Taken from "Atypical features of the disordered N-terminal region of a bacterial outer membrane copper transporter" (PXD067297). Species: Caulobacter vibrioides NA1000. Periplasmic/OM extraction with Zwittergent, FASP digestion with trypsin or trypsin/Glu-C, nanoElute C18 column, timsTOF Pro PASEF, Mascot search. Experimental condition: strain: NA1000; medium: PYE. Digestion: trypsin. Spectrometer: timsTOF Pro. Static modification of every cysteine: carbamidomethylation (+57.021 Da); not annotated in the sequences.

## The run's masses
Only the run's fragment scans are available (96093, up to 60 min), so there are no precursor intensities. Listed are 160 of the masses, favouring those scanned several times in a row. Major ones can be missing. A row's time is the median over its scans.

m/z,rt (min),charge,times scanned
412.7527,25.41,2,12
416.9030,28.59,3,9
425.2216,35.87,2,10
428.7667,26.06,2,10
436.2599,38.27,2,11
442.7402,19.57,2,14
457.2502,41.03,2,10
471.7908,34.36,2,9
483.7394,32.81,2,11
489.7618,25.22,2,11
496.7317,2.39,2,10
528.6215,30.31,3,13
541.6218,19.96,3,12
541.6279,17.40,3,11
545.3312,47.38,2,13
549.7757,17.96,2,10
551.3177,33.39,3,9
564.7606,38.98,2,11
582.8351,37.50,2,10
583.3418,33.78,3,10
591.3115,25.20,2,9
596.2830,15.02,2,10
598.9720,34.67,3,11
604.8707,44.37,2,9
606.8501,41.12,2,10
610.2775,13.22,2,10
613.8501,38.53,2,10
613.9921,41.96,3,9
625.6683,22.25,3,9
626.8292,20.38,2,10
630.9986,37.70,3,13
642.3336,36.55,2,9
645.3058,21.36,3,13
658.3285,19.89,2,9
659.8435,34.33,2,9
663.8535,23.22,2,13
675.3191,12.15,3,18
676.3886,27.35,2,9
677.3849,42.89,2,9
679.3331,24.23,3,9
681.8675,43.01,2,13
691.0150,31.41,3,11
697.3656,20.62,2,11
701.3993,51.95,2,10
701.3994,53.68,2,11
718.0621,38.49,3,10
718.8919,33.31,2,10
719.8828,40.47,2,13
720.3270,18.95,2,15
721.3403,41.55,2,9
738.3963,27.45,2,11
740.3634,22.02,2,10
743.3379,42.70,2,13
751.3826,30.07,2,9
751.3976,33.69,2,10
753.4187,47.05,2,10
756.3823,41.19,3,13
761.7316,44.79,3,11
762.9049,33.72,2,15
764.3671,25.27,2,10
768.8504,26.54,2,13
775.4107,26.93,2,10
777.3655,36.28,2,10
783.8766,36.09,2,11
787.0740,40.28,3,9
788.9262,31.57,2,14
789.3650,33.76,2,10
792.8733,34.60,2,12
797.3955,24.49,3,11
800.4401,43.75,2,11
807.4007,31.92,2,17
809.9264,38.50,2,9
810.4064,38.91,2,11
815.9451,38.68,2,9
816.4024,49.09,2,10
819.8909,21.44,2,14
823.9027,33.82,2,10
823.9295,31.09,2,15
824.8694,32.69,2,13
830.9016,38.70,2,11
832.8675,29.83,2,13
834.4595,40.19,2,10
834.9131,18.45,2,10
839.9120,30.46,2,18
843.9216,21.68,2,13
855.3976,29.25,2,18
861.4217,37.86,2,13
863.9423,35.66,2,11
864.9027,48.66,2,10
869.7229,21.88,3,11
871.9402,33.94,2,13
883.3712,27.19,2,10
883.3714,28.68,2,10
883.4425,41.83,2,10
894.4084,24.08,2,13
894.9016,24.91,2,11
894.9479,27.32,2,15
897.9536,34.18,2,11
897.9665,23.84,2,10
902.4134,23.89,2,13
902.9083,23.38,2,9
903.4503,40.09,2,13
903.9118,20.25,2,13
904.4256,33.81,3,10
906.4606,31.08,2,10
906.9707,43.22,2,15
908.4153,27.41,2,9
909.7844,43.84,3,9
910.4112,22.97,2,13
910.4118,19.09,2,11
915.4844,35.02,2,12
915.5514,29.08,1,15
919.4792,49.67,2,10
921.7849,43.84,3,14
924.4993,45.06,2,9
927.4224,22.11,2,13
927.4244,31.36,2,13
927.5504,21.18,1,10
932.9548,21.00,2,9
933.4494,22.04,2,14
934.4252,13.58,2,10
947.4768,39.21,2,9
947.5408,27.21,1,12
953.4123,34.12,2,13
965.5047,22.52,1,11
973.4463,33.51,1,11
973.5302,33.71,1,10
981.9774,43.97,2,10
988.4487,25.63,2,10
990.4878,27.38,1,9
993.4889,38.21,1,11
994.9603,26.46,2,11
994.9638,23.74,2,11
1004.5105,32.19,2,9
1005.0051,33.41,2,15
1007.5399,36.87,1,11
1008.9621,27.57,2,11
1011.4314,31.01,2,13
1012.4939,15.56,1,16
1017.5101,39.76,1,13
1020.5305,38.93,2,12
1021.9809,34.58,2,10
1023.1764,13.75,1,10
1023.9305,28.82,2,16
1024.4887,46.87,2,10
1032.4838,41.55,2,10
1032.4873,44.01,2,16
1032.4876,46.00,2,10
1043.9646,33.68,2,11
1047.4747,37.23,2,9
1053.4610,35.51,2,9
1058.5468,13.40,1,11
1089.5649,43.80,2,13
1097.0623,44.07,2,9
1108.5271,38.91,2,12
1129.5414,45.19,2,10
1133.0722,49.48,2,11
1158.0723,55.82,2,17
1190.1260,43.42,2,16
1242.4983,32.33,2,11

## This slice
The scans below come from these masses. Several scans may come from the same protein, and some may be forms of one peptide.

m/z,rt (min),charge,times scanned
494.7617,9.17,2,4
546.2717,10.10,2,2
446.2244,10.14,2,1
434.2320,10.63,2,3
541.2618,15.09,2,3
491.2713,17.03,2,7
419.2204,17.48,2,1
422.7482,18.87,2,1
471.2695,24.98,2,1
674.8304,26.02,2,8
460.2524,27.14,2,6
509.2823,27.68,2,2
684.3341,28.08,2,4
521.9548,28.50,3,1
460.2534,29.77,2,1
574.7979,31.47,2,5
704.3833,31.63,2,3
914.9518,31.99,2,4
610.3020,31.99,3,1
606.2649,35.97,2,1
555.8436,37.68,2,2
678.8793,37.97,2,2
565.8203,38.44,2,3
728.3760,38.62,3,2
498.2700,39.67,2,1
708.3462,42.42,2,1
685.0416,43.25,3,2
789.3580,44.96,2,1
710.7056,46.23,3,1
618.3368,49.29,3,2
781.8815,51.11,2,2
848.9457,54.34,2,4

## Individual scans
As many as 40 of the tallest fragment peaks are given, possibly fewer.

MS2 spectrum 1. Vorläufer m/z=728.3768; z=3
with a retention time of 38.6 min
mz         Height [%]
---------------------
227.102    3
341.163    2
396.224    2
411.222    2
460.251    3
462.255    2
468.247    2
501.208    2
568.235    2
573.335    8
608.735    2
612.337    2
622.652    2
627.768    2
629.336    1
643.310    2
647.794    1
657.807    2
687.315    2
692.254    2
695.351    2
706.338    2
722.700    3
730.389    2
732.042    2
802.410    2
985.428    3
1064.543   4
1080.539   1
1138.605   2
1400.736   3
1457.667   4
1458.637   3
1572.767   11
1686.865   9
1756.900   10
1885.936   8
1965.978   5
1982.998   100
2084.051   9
Ranked matches:
- VTPEAIGDYVAGSNHVLPTSR | 0.99
From: Histidinol dehydrogenase (hisD, Q9A5V1)
Peak identities: y4 = 460.251, y5 = 573.335, y8^2 = 462.255, y11 = 1138.605, y13 = 1400.736, y15 = 1572.767, y17 = 1756.900, y18 = 1885.936, y19 = 1982.998, y20 = 2084.051, y20^3 = 695.351, y7-18^2 = 396.224, y19-17 = 1965.978, precursor-17^3 = 722.700, internal PE = 227.102, internal PEAI = 411.222, internal PEAIG = 468.247

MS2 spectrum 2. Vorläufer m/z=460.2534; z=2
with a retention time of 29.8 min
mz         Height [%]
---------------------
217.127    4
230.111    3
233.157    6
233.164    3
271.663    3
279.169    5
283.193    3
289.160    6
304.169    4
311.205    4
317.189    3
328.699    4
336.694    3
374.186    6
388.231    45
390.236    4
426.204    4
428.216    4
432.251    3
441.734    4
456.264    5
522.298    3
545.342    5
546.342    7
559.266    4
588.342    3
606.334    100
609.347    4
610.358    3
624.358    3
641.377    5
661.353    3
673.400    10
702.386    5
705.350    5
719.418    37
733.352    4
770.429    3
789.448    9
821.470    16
Ranked matches:
- EALFAVNR | 0.55
- EAIAFAAAR | 0.05
- other | 0.40
From: Multimodular transpeptidase-transglycosylase PbpC (pbpC, A0A0H3CES2), if the peptide is right
Peak identities (best match): y2 = 289.160, y3 = 388.231, y5 = 606.334, y6 = 719.418, y6-17 = 702.386

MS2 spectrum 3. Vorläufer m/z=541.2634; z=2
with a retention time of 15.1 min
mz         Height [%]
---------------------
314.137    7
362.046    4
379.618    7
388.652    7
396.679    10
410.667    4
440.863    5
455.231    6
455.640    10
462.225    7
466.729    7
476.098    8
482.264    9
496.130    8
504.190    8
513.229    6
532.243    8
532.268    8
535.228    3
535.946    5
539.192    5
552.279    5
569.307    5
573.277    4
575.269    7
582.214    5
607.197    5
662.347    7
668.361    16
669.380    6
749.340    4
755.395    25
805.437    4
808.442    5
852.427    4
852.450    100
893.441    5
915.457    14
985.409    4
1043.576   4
Ranked matches:
- GGDPSVSYTAK | 0.99
From: Phosphoribosyl-ATP pyrophosphatase (hisE, B8GW16)
Peak identities: y4 = 482.264, y6 = 668.361, y7 = 755.395, y8 = 852.450, b6 = 513.229

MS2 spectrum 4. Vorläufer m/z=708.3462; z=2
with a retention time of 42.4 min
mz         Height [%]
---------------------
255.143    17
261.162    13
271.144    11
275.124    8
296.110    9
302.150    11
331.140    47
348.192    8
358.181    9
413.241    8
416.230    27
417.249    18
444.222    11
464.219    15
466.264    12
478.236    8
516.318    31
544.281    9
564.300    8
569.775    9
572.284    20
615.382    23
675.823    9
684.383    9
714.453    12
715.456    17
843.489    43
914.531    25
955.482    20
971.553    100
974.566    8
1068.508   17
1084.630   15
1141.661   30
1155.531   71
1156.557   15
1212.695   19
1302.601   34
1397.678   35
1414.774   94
Ranked matches:
- LFSDPDFQTAFK | 0.80
- other | 0.20
From: Histidinol dehydrogenase (hisD, Q9A5V1), if the peptide is right
Peak identities: y4 = 466.264, y9 = 1068.508, y10 = 1155.531, y11 = 1302.601, b2 = 261.162, b3 = 348.192

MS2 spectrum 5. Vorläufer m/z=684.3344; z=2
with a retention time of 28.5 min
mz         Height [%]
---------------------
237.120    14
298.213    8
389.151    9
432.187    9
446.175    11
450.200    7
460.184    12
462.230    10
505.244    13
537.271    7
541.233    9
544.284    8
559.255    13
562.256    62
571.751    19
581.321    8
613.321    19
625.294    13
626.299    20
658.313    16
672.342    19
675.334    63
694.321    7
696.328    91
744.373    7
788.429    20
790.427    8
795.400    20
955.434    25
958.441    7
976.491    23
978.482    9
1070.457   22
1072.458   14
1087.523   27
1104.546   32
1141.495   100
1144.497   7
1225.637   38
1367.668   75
Ranked matches:
- LIADCVAYASER | 0.99
From: Acyl-CoA dehydrogenase, short-chain specific (CCNA_00436, A0A0H3C4N6)
Peak identities: y4 = 462.230, y5 = 625.294, y6 = 696.328, y7 = 795.400, y8 = 955.434, y9 = 1070.457, y10 = 1141.495, b3 = 298.213, b6 = 672.342, precursor-18^2 = 675.334, precursor = 1367.668, internal IADC = 460.184
Probably mixed in: TYQGMIIGENSR (2+), giving b4 = 450.200, y5 = 562.256, b6 = 694.321, y7 = 788.429, y9 = 976.491, y10 = 1104.546

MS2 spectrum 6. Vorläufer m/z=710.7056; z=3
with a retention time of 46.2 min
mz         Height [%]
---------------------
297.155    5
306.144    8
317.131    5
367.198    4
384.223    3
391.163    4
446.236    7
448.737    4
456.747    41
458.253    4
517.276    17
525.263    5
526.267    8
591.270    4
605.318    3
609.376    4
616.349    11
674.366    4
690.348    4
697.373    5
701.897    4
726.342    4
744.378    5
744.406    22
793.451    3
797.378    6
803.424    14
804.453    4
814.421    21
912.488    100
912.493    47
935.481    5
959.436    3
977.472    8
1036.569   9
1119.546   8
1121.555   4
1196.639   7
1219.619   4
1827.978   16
Ranked matches:
- AAYPSTVLMNAVPAQVAGVDR | 0.99
From: Histidinol dehydrogenase (hisD, Q9A5V1)
Peak identities: y4 = 446.236, y5 = 517.276, y6 = 616.349, y7 = 744.406, y9 = 912.488, y9^2 = 456.747, y12 = 1196.639, b3 = 306.144, b6 = 591.270, b7 = 690.348, b8 = 803.424, b11 = 1119.546, internal PAQ = 297.155

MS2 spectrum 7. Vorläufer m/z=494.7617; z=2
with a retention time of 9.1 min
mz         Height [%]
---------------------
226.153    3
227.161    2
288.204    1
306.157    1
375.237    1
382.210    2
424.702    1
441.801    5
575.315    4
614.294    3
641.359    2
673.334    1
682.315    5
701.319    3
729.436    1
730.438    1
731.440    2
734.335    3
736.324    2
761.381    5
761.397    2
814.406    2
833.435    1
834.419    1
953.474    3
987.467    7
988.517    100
Ranked matches:
- ARGEAESIR | 0.90
From: Stomatin/prohibitin-related protein (CCNA_02619, A0A0H3CA87)
Peak identities: y2 = 288.204, y3 = 375.237, y5 = 575.315, y7 = 761.381, b6 = 614.294, b7 = 701.319, b8 = 814.406, precursor = 988.517

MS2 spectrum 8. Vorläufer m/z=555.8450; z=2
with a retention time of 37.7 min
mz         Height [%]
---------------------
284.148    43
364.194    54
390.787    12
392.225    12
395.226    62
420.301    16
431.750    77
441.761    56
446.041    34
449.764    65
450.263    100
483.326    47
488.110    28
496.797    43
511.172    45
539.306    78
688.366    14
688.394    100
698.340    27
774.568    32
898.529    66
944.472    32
Ranked matches: no peptide assigned

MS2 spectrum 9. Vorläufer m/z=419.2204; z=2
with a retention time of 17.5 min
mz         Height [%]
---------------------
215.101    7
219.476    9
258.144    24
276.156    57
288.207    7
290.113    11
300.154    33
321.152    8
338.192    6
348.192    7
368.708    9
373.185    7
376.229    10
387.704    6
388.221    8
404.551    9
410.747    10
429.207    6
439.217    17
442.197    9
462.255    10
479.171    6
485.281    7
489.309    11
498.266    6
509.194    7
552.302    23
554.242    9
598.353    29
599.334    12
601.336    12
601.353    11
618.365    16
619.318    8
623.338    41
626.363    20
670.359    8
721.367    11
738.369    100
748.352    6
Ranked matches:
- VDALYEK | 0.99
From: Glyoxalase family protein (CCNA_01038, A0A0H3C765)
Peak identities: y2 = 276.156, y3 = 439.217, y4 = 552.302, y5 = 623.338, y6 = 738.369, b2 = 215.101, a3 = 258.144, internal DAL = 300.154, internal ALY = 348.192

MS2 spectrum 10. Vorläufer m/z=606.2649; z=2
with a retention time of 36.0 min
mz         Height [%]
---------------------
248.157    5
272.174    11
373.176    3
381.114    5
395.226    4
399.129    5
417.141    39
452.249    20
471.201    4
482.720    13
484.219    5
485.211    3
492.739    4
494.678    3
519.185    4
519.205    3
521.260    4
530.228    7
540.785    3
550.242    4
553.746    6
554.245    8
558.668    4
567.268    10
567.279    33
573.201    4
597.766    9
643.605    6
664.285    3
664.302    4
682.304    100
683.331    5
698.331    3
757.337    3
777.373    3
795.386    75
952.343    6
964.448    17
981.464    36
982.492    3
Ranked matches: unidentified

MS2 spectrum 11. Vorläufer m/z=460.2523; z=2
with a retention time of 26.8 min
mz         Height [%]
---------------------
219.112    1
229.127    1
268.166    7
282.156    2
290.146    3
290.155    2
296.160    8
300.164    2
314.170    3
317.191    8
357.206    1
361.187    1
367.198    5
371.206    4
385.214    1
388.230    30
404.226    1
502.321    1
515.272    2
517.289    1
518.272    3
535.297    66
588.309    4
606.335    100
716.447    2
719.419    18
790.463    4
Ranked matches:
- EAIAFAAAR | 0.99
From: Histidinol dehydrogenase (hisD, Q9A5V1)
Peak identities: y3 = 317.191, y4 = 388.230, y5 = 535.297, y6 = 606.335, y7 = 719.419, y8 = 790.463, b3 = 314.170, y2-17 = 229.127, y3-17 = 300.164, y4-17 = 371.206, y5-17 = 518.272, b3-18 = 296.160, b4-18 = 367.198, internal AF = 219.112, internal AFAA = 361.187

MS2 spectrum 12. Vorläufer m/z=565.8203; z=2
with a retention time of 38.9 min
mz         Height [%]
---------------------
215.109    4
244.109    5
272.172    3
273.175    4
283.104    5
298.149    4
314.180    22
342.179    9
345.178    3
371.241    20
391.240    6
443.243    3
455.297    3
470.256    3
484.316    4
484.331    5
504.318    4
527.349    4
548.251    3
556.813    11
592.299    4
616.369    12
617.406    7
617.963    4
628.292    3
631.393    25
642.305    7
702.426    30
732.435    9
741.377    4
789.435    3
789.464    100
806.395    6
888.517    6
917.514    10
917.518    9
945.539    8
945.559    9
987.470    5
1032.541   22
Ranked matches:
- GGAGVSAFLVPR | 0.99
From: Acyl-CoA dehydrogenase, short-chain specific (CCNA_00436, A0A0H3C4N6)
Peak identities: y2 = 272.172, y3 = 371.241, y4 = 484.331, y5 = 631.393, y6 = 702.426, y7 = 789.464, y8 = 888.517, y9 = 945.559, b5 = 342.179, precursor-18^2 = 556.813
Probably mixed in: VDGQDLLIMK (2+), giving y3 = 391.240, y5 = 617.406, b6 = 628.292, y6 = 732.435, b7 = 741.377, y8 = 917.514, y9 = 1032.541

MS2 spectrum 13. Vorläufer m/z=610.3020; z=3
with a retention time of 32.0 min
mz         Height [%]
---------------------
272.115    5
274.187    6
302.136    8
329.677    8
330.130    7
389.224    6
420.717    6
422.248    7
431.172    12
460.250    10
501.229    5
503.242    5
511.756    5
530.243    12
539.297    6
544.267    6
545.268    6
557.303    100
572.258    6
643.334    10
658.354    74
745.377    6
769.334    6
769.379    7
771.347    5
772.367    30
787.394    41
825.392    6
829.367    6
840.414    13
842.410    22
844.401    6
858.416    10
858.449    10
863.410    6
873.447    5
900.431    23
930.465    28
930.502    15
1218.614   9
Ranked matches:
- VTAEEIEAGAAETPADVR | 0.99
From: Histidinol dehydrogenase (hisD, Q9A5V1)
Peak identities: y2 = 274.187, y4 = 460.250, y5 = 557.303, y6 = 658.354, y6^2 = 329.677, y7 = 787.394, y8 = 858.416, b5 = 530.243, b6 = 643.334, b7 = 772.367, b9 = 900.431, y5-18 = 539.297, y7-18 = 769.379, y8-18 = 840.414, y8-18^2 = 420.717, b8-18 = 825.392, internal TAE = 302.136, internal AEE = 330.130

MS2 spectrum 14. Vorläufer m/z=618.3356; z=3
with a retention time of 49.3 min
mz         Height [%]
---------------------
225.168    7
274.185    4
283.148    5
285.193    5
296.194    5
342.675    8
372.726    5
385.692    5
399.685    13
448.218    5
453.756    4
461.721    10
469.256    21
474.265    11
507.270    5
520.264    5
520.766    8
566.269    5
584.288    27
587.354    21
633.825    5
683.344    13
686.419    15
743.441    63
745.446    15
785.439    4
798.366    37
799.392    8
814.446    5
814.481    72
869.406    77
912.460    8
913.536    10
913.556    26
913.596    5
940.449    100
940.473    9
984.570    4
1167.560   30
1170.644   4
Ranked matches:
- RGSPADVDAAVAGVLEAVR | 0.99
From: Histidinol dehydrogenase (hisD, Q9A5V1)
Peak identities: y2 = 274.185, y4 = 474.265, y5 = 587.354, y6 = 686.419, y7 = 743.441, y8 = 814.481, y9 = 913.556, y10 = 984.570, y12 = 1170.644, b5 = 469.256, b6 = 584.288, b7 = 683.344, b8 = 798.366, b8^2 = 399.685, b9 = 869.406, b10 = 940.449, b11^2 = 520.264, b13 = 1167.560, b14^2 = 633.825, b3-18 = 283.148, b6-18 = 566.269, b10-18^2 = 461.721

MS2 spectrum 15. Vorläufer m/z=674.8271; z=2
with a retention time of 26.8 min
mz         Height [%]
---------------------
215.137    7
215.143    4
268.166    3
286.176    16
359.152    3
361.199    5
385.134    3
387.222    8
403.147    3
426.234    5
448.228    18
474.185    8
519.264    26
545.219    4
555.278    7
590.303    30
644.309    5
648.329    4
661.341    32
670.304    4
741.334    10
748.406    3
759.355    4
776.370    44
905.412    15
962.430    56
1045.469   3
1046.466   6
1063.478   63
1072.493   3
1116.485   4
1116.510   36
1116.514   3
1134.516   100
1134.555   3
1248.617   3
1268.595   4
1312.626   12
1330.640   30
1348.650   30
Ranked matches:
- TLATGEDAAASWR | 0.99
From: Histidinol dehydrogenase (hisD, Q9A5V1)
Peak identities: y2 = 361.199, y3 = 448.228, y4 = 519.264, y5 = 590.303, y6 = 661.341, y7 = 776.370, y8 = 905.412, y9 = 962.430, y10 = 1063.478, y11 = 1134.516, b2 = 215.137, b3 = 286.176, b4 = 387.222, b8 = 759.355, y6-17 = 644.309, y10-18 = 1045.469, y10-17 = 1046.466, y11-18 = 1116.510, b3-18 = 268.166, b5-18 = 426.234, b6-18 = 555.278, b7-18 = 670.304, b8-18 = 741.334, precursor = 1348.650, internal TGED = 403.147

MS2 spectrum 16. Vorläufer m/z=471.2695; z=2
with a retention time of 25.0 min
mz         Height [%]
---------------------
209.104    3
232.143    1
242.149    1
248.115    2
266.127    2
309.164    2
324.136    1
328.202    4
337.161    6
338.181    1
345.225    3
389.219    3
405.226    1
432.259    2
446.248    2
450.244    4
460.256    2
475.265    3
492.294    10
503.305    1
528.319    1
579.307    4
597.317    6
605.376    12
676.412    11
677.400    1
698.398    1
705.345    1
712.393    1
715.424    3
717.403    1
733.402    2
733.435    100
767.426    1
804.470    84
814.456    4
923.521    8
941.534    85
Ranked matches:
- HAGAIFLGR | 0.99
From: Histidinol dehydrogenase (hisD, Q9A5V1)
Peak identities: y2 = 232.143, y3 = 345.225, y4 = 492.294, y5 = 605.376, y6 = 676.412, y7 = 733.435, y8 = 804.470, b2 = 209.104, b3 = 266.127, b4 = 337.161, b5 = 450.244, b6 = 597.317, b8 = 767.426, y3-17 = 328.202, y4-17 = 475.265, b3-18 = 248.115, b6-18 = 579.307, precursor = 941.534, internal GAI = 242.149, internal GAIF = 389.219

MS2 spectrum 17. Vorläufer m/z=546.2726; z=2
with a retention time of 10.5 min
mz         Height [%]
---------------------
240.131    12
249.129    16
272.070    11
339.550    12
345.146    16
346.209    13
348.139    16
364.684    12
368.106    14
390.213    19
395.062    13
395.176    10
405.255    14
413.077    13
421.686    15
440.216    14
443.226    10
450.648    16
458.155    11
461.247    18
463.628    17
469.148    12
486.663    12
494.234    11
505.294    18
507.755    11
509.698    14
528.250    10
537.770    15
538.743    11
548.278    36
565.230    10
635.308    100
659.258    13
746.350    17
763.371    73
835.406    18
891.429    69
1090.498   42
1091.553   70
Ranked matches:
- SLGAQSSAAGSR | 0.99
From: Type I secretion protein CdzB, adaptor (cdzB, A0A0H3C5E3)
Peak identities: y4 = 390.213, y5 = 461.247, y6 = 548.278, y7 = 635.308, y8 = 763.371, y10 = 891.429, y8-17 = 746.350, b3-18 = 240.131, b5-17 = 440.216, precursor-17^2 = 537.770

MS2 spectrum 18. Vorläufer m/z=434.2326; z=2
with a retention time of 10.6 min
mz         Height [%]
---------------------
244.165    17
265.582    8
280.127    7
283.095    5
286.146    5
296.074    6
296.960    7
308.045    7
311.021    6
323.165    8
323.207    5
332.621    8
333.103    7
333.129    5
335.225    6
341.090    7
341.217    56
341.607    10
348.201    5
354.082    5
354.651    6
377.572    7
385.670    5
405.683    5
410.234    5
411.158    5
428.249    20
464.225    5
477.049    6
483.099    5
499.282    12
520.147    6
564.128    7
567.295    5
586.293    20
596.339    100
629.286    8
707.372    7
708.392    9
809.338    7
Ranked matches:
- AAEPASPPK | 0.99
From: Esterase lipase family protein FzeB (fzeB, A0A0H3CDE1)
Peak identities: y2 = 244.165, y3 = 341.217, y4 = 428.249, y5 = 499.282, y6 = 596.339, y3-18 = 323.207, y4-18 = 410.234, y7-18 = 707.372

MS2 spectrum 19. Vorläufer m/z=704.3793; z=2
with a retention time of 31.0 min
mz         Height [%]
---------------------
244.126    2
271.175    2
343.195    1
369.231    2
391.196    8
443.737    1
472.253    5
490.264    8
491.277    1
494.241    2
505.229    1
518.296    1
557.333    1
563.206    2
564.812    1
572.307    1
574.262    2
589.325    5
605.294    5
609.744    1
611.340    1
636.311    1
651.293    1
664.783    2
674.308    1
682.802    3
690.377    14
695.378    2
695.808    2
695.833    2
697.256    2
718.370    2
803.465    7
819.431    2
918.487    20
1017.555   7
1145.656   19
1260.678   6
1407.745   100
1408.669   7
Ranked matches:
- FDKVDLTAETIR | 0.99
From: Histidinol dehydrogenase (hisD, Q9A5V1)
Peak identities: y4 = 518.296, y5 = 589.325, y6 = 690.377, y7 = 803.465, y8 = 918.487, y9 = 1017.555, y10 = 1145.656, y11 = 1260.678, b3 = 391.196, b4 = 490.264, b5 = 605.294, b6 = 718.370, b7 = 819.431, y2-17 = 271.175, y5-17 = 572.307, y10-17^2 = 564.812, b4-18 = 472.253, precursor-18^2 = 695.378, precursor = 1407.745, internal DKV = 343.195

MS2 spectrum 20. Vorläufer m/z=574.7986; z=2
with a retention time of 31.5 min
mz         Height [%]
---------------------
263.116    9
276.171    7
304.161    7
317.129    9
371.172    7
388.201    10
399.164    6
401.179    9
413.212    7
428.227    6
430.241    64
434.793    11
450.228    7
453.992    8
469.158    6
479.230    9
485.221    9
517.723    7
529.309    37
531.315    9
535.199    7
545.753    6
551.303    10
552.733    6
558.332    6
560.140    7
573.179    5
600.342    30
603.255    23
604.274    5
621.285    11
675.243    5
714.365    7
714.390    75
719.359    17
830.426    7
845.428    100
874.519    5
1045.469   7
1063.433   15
Ranked matches:
- FGVMNAVPASR | 0.99
From: Esterase lipase family protein FzeB (fzeB, A0A0H3CDE1)
Peak identities: y4 = 430.241, y5 = 529.309, y6 = 600.342, y7 = 714.390, y8 = 845.428, b3 = 304.161, b7 = 719.359, y4-17 = 413.212, b6-17 = 603.255, a3 = 276.171, internal MNA = 317.129

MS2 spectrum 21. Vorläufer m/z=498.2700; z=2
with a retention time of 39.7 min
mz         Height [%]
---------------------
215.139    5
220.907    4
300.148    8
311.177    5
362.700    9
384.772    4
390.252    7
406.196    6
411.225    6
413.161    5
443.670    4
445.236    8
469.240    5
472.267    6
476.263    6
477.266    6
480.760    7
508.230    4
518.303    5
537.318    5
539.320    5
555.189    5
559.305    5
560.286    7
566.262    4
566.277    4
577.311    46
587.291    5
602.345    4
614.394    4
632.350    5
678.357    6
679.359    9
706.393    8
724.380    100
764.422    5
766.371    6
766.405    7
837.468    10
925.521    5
Ranked matches:
- ASLFTVMAR | 0.99
From: Acyl-CoA dehydrogenase, short-chain specific (CCNA_00436, A0A0H3C4N6)
Peak identities: y4 = 476.263, y5 = 577.311, y6 = 724.380, y6^2 = 362.700, y7 = 837.468, y5-18 = 559.305, y5-17 = 560.286

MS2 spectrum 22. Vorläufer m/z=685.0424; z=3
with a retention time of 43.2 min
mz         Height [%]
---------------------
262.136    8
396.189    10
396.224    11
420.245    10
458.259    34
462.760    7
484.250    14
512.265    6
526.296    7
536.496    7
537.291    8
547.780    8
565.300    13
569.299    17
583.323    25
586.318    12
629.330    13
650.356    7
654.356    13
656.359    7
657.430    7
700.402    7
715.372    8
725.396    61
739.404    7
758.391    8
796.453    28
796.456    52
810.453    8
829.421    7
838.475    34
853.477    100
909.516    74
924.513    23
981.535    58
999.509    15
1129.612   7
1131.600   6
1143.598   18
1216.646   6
Ranked matches:
- VGGAQAVAALAYGAGPIQPVDK | 0.99
From: Histidinol dehydrogenase (hisD, Q9A5V1)
Peak identities: y2 = 262.136, y4 = 458.259, y5 = 586.318, y7 = 796.456, y8 = 853.477, y9 = 924.513, y9^2 = 462.760, y10 = 981.535, b6 = 484.250, b7 = 583.323, b8 = 654.356, b9 = 725.396, b10 = 838.475, b11 = 909.516, b5-17 = 396.189, internal GPIQ = 396.224

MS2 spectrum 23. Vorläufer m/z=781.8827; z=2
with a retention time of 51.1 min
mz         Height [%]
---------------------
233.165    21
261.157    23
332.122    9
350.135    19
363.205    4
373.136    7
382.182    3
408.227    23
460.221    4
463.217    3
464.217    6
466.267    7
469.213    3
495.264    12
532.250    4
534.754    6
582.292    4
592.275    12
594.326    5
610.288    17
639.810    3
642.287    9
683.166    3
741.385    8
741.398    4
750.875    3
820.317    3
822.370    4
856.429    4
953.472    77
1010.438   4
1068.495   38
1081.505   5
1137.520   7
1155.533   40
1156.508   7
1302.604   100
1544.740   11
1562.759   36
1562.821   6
Ranked matches:
- FLFSDPDFQTAFK | 0.99
From: Histidinol dehydrogenase (hisD, Q9A5V1)
Peak identities: y4 = 466.267, y5 = 594.326, y6 = 741.398, y7 = 856.429, y8 = 953.472, y9 = 1068.495, y9^2 = 534.754, y10 = 1155.533, y11 = 1302.604, b2 = 261.157, b3 = 408.227, b4 = 495.264, b5 = 610.288, b7 = 822.370, y10-18 = 1137.520, b5-18 = 592.275, a2 = 233.165, a5 = 582.292, precursor = 1562.759, internal FSD = 350.135, internal LFSD = 463.217

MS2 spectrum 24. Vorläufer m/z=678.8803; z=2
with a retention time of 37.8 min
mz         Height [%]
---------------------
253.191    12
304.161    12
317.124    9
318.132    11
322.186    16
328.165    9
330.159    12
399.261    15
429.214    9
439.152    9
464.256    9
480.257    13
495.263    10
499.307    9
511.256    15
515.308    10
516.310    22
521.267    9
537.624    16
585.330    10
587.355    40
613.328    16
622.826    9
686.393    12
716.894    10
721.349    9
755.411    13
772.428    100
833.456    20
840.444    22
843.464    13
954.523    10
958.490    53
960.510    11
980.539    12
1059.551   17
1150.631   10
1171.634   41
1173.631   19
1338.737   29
Ranked matches:
- LALTDAGQALVER | 0.99
From: LysR-family transcriptional regulator (CCNA_01541, A0A0H3C8B0)
Peak identities: y2 = 304.161, y4 = 516.310, y5 = 587.355, y7 = 772.428, y8 = 843.464, y9 = 958.490, y10 = 1059.551, b4 = 399.261, b6 = 585.330, b10 = 954.523, y7-17 = 755.411, y10-18^2 = 521.267, y12-18^2 = 613.328
Probably mixed in: HALGFFAGGNVIR (2+), giving b3 = 322.186, y7 = 686.393, y8 = 833.456, y11 = 1150.631

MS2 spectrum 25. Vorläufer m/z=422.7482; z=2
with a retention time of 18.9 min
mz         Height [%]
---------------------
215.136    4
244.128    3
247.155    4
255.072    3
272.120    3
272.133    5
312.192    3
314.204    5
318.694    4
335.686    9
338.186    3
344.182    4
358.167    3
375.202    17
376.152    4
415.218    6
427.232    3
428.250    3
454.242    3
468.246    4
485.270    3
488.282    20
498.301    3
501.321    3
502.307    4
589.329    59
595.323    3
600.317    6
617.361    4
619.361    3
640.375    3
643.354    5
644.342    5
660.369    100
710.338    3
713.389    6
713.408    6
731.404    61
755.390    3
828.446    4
Ranked matches:
- LAATIEAR | 0.99
From: Phosphoribosyl-ATP pyrophosphatase (hisE, B8GW16)
Peak identities: y3 = 375.202, y4 = 488.282, y5 = 589.329, y6 = 660.369, y7 = 731.404, y7-18 = 713.389, internal AAT = 244.128, internal TIE = 344.182, internal ATIE = 415.218

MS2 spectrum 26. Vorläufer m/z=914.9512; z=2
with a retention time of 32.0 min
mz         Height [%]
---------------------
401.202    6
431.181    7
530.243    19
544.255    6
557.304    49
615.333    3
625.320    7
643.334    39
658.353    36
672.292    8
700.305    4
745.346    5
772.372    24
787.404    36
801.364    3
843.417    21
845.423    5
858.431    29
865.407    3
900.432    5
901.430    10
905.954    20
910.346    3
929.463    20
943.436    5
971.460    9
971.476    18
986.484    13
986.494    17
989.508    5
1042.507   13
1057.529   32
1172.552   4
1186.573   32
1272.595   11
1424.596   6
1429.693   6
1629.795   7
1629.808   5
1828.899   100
Same neutral mass as scan 13, at another charge and at about the same time. Recurring here: scan 13's b5, b6, b7, b9, y5, y6, y7 and y8.
Ranked matches:
- VTAEEIEAGAAETPADVR | 0.99
From: Histidinol dehydrogenase (hisD, Q9A5V1)
Peak identities: y5 = 557.304, y6 = 658.353, y7 = 787.404, y8 = 858.431, y9 = 929.463, y10 = 986.494, y11 = 1057.529, y12 = 1186.573, y17^2 = 865.407, b4 = 401.202, b5 = 530.243, b6 = 643.334, b7 = 772.372, b8 = 843.417, b9 = 900.432, b10 = 971.476, b11 = 1042.507, b13 = 1272.595, b6-18 = 625.320, a6 = 615.333, precursor-18^2 = 905.954, precursor = 1828.899, internal TAEE = 431.181

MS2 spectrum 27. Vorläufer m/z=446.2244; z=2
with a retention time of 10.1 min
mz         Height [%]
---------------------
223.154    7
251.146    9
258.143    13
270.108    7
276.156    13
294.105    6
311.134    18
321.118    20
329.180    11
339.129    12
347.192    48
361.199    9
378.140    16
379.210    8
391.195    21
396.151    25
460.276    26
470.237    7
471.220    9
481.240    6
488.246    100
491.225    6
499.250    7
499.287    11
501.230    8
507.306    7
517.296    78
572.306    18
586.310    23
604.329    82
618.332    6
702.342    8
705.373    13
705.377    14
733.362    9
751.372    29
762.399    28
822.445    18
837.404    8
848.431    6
Ranked matches:
- EGTSGIAEK | 0.99
From: Phosphoribosyl-ATP pyrophosphatase (hisE, B8GW16)
Peak identities: y2 = 276.156, y3 = 347.192, y4 = 460.276, y5 = 517.296, y6 = 604.329, y7 = 705.377, y8 = 762.399, y2-18 = 258.143, y3-18 = 329.180, y5-18 = 499.287, b3-18 = 270.108
Probably mixed in: HIQKEDVPSER (3+), giving b3 = 379.210, y3 = 391.195, y4 = 488.246, b4 = 507.306, y6 = 702.342, b6 = 751.372

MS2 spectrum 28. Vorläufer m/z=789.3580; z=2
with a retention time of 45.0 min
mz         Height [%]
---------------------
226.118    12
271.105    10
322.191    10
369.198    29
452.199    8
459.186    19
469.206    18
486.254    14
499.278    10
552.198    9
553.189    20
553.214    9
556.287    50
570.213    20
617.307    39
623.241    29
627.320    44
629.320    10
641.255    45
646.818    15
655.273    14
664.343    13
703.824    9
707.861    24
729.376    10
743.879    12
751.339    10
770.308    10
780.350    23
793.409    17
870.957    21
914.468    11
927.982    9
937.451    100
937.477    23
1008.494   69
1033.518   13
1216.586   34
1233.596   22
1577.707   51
Ranked matches:
- GDDGPQAFYAAYFR | 0.90
From: Glyoxalase family protein (CCNA_01038, A0A0H3C765)
Peak identities: y2 = 322.191, y4 = 556.287, y5 = 627.320, y7 = 937.451, y8 = 1008.494, y10 = 1233.596, y10^2 = 617.307, b6 = 570.213, b7 = 641.255, y10-17 = 1216.586, b6-18 = 552.198, b6-17 = 553.189, b7-18 = 623.241, b8-18 = 770.308, precursor-18^2 = 780.350, precursor = 1577.707, internal PQ = 226.118, internal YAAY = 469.206

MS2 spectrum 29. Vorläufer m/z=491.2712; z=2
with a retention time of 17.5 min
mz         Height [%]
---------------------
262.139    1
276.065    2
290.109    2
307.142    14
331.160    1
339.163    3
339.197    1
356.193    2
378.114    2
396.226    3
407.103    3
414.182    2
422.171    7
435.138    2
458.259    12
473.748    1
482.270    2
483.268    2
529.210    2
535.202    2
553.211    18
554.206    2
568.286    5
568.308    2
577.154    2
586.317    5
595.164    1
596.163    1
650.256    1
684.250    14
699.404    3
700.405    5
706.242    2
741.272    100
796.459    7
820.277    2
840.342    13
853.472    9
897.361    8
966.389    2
Against scan 22, the neutral mass is about 1071.58 Da lighter. Shared peaks include that scan's y2, y4, y5, y7 and y8.
Ranked matches:
- GAGPIQPVDK | 0.99
From: Histidinol dehydrogenase (hisD, Q9A5V1)
Peak identities: y2 = 262.139, y4 = 458.259, y5 = 586.317, y6 = 699.404, y7 = 796.459, y8 = 853.472, b5 = 396.226, y5-18 = 568.308, precursor-18^2 = 482.270

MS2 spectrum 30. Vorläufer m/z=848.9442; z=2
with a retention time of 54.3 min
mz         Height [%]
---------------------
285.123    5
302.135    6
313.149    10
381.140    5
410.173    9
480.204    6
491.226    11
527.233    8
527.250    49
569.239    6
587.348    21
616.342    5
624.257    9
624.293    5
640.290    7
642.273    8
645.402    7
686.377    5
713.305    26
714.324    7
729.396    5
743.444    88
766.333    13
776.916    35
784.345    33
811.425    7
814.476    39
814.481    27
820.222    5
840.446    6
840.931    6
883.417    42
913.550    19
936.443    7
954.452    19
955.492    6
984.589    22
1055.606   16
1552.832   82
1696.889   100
Against scan 14, this peptide measures about 156.11 Da lighter. Shared peaks include that scan's y5, y7, y8, y9 and y10. Moved by the same mass: scan 14's b5 to 313.149 (b4 here), b9 to 713.305 (b8 here), b10 to 784.345 (b9 here).
Ranked matches:
- GSPADVDAAVAGVLEAVR | 0.99
From: Histidinol dehydrogenase (hisD, Q9A5V1)
Peak identities: y5 = 587.348, y7 = 743.444, y8 = 814.476, y9 = 913.550, y10 = 984.589, y11 = 1055.606, y16 = 1552.832, y16^2 = 776.916, b4 = 313.149, b6 = 527.250, b7 = 642.273, b8 = 713.305, b9 = 784.345, b10 = 883.417, b11 = 954.452, y17-18^2 = 811.425, b5-18 = 410.173, b7-18 = 624.257, b9-18 = 766.333, b11-18 = 936.443, precursor-17^2 = 840.446, precursor = 1696.889

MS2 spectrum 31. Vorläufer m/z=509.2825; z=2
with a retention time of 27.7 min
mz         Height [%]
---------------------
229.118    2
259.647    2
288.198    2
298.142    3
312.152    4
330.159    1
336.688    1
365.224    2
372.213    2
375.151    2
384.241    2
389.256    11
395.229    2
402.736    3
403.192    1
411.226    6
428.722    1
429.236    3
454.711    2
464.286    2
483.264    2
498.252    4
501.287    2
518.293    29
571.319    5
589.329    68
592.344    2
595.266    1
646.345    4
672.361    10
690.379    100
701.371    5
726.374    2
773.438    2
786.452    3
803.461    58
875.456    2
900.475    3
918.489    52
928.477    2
Compared with scan 19, this peptide measures about 390.19 Da lighter. Shared peaks include that scan's y4, y5, y6, y7 and y8. Moved by the same mass: that scan's b7 to 429.236 (b4 here).
Ranked matches:
- VDLTAETIR | 0.99
From: Histidinol dehydrogenase (hisD, Q9A5V1)
Peak identities: y2 = 288.198, y4 = 518.293, y4^2 = 259.647, y5 = 589.329, y6 = 690.379, y7 = 803.461, y8 = 918.489, b4 = 429.236, y5-18 = 571.319, y6-18 = 672.361, y6-18^2 = 336.688, y8-18 = 900.475, b4-18 = 411.226, internal DL = 229.118

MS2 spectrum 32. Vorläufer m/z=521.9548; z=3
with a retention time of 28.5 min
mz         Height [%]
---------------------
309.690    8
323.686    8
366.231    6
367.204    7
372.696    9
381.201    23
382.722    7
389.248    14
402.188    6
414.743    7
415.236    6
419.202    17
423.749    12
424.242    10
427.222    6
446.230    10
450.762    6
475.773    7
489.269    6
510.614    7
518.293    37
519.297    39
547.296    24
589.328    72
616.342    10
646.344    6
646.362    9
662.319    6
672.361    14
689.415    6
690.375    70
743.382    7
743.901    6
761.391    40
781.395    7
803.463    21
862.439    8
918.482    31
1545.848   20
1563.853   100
Compared with scan 19, the neutral mass is about 156.10 Da heavier. Shared peaks include that scan's y4, y5, y6, y7 and y8. Moved by the same mass: that scan's b3 to 547.296 (b4 here), b4 to 646.362 (b5 here), b5 to 761.391 (b6 here).
Ranked matches:
- RFDKVDLTAETIR | 0.99
From: Histidinol dehydrogenase (hisD, Q9A5V1)
Peak identities: y3 = 389.248, y4 = 518.293, y5 = 589.328, y6 = 690.375, y7 = 803.463, y8 = 918.482, b3 = 419.202, b4 = 547.296, b5 = 646.362, b5^2 = 323.686, b6 = 761.391, b6^2 = 381.201, y6-18 = 672.361, b6-18 = 743.382, a4 = 519.297

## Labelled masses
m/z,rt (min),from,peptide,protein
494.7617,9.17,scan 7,ARGEAESIR,Stomatin/prohibitin-related protein (A0A0H3CA87)
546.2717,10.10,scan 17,SLGAQSSAAGSR,cdzB
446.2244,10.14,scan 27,EGTSGIAEK,hisE
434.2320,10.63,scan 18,AAEPASPPK,fzeB
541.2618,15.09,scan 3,GGDPSVSYTAK,hisE
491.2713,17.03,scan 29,GAGPIQPVDK,hisD
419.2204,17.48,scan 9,VDALYEK,Glyoxalase family protein (A0A0H3C765)
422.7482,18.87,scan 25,LAATIEAR,hisE
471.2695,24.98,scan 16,HAGAIFLGR,hisD
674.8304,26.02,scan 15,TLATGEDAAASWR,hisD
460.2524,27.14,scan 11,EAIAFAAAR,hisD
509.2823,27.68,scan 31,VDLTAETIR,hisD
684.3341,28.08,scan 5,LIADCVAYASER,"Acyl-CoA dehydrogenase, short-chain specific (A0A0H3C4N6)"
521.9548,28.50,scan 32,RFDKVDLTAETIR,hisD
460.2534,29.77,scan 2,EALFAVNR (uncertain),"pbpC, if the peptide is right"
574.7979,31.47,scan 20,FGVMNAVPASR,fzeB
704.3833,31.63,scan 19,FDKVDLTAETIR,hisD
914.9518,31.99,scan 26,VTAEEIEAGAAETPADVR,hisD
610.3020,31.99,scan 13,VTAEEIEAGAAETPADVR,hisD
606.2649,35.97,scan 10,unassigned,-
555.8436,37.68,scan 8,unassigned,-
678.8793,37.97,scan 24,LALTDAGQALVER,LysR-family transcriptional regulator (A0A0H3C8B0)
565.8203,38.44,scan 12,GGAGVSAFLVPR,"Acyl-CoA dehydrogenase, short-chain specific (A0A0H3C4N6)"
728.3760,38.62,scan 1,VTPEAIGDYVAGSNHVLPTSR,hisD
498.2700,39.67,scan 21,ASLFTVMAR,"Acyl-CoA dehydrogenase, short-chain specific (A0A0H3C4N6)"
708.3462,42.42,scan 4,LFSDPDFQTAFK (uncertain),"hisD, if the peptide is right"
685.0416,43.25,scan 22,VGGAQAVAALAYGAGPIQPVDK,hisD
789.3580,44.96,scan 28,GDDGPQAFYAAYFR,Glyoxalase family protein (A0A0H3C765)
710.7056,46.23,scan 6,AAYPSTVLMNAVPAQVAGVDR,hisD
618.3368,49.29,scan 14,RGSPADVDAAVAGVLEAVR,hisD
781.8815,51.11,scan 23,FLFSDPDFQTAFK,hisD
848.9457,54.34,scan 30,GSPADVDAAVAGVLEAVR,hisD

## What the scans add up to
- Scans 1, 6, 11, 13, 14, 15, 16, 19, 22, 23, 26, 29, 30, 31 and 32: 14 peptides of Histidinol dehydrogenase (hisD, Q9A5V1). These scans cover residues 4-16, 23-41, 54-93, 135-155, 184-205, 288-300 and 341-370 of its 428 residues. Scan 4 may belong here too.
- Scans 3, 25 and 27: 3 peptides of Phosphoribosyl-ATP pyrophosphatase (hisE, B8GW16). These scans cover residues 12-19, 21-31 and 95-103 of its 107 residues.
- Scans 5, 12 and 21: 3 peptides of Acyl-CoA dehydrogenase, short-chain specific (CCNA_00436, A0A0H3C4N6). These scans cover residues 162-170, 177-188 and 257-268 of its 382 residues.
- Scans 9 and 28: 2 peptides of Glyoxalase family protein (CCNA_01038, A0A0H3C765). These scans cover residues 79-85 and 101-114 of its 129 residues.
- Scans 18 and 20: 2 peptides of Esterase lipase family protein FzeB (fzeB, A0A0H3CDE1). These scans cover residues 148-158 and 296-304 of its 438 residues.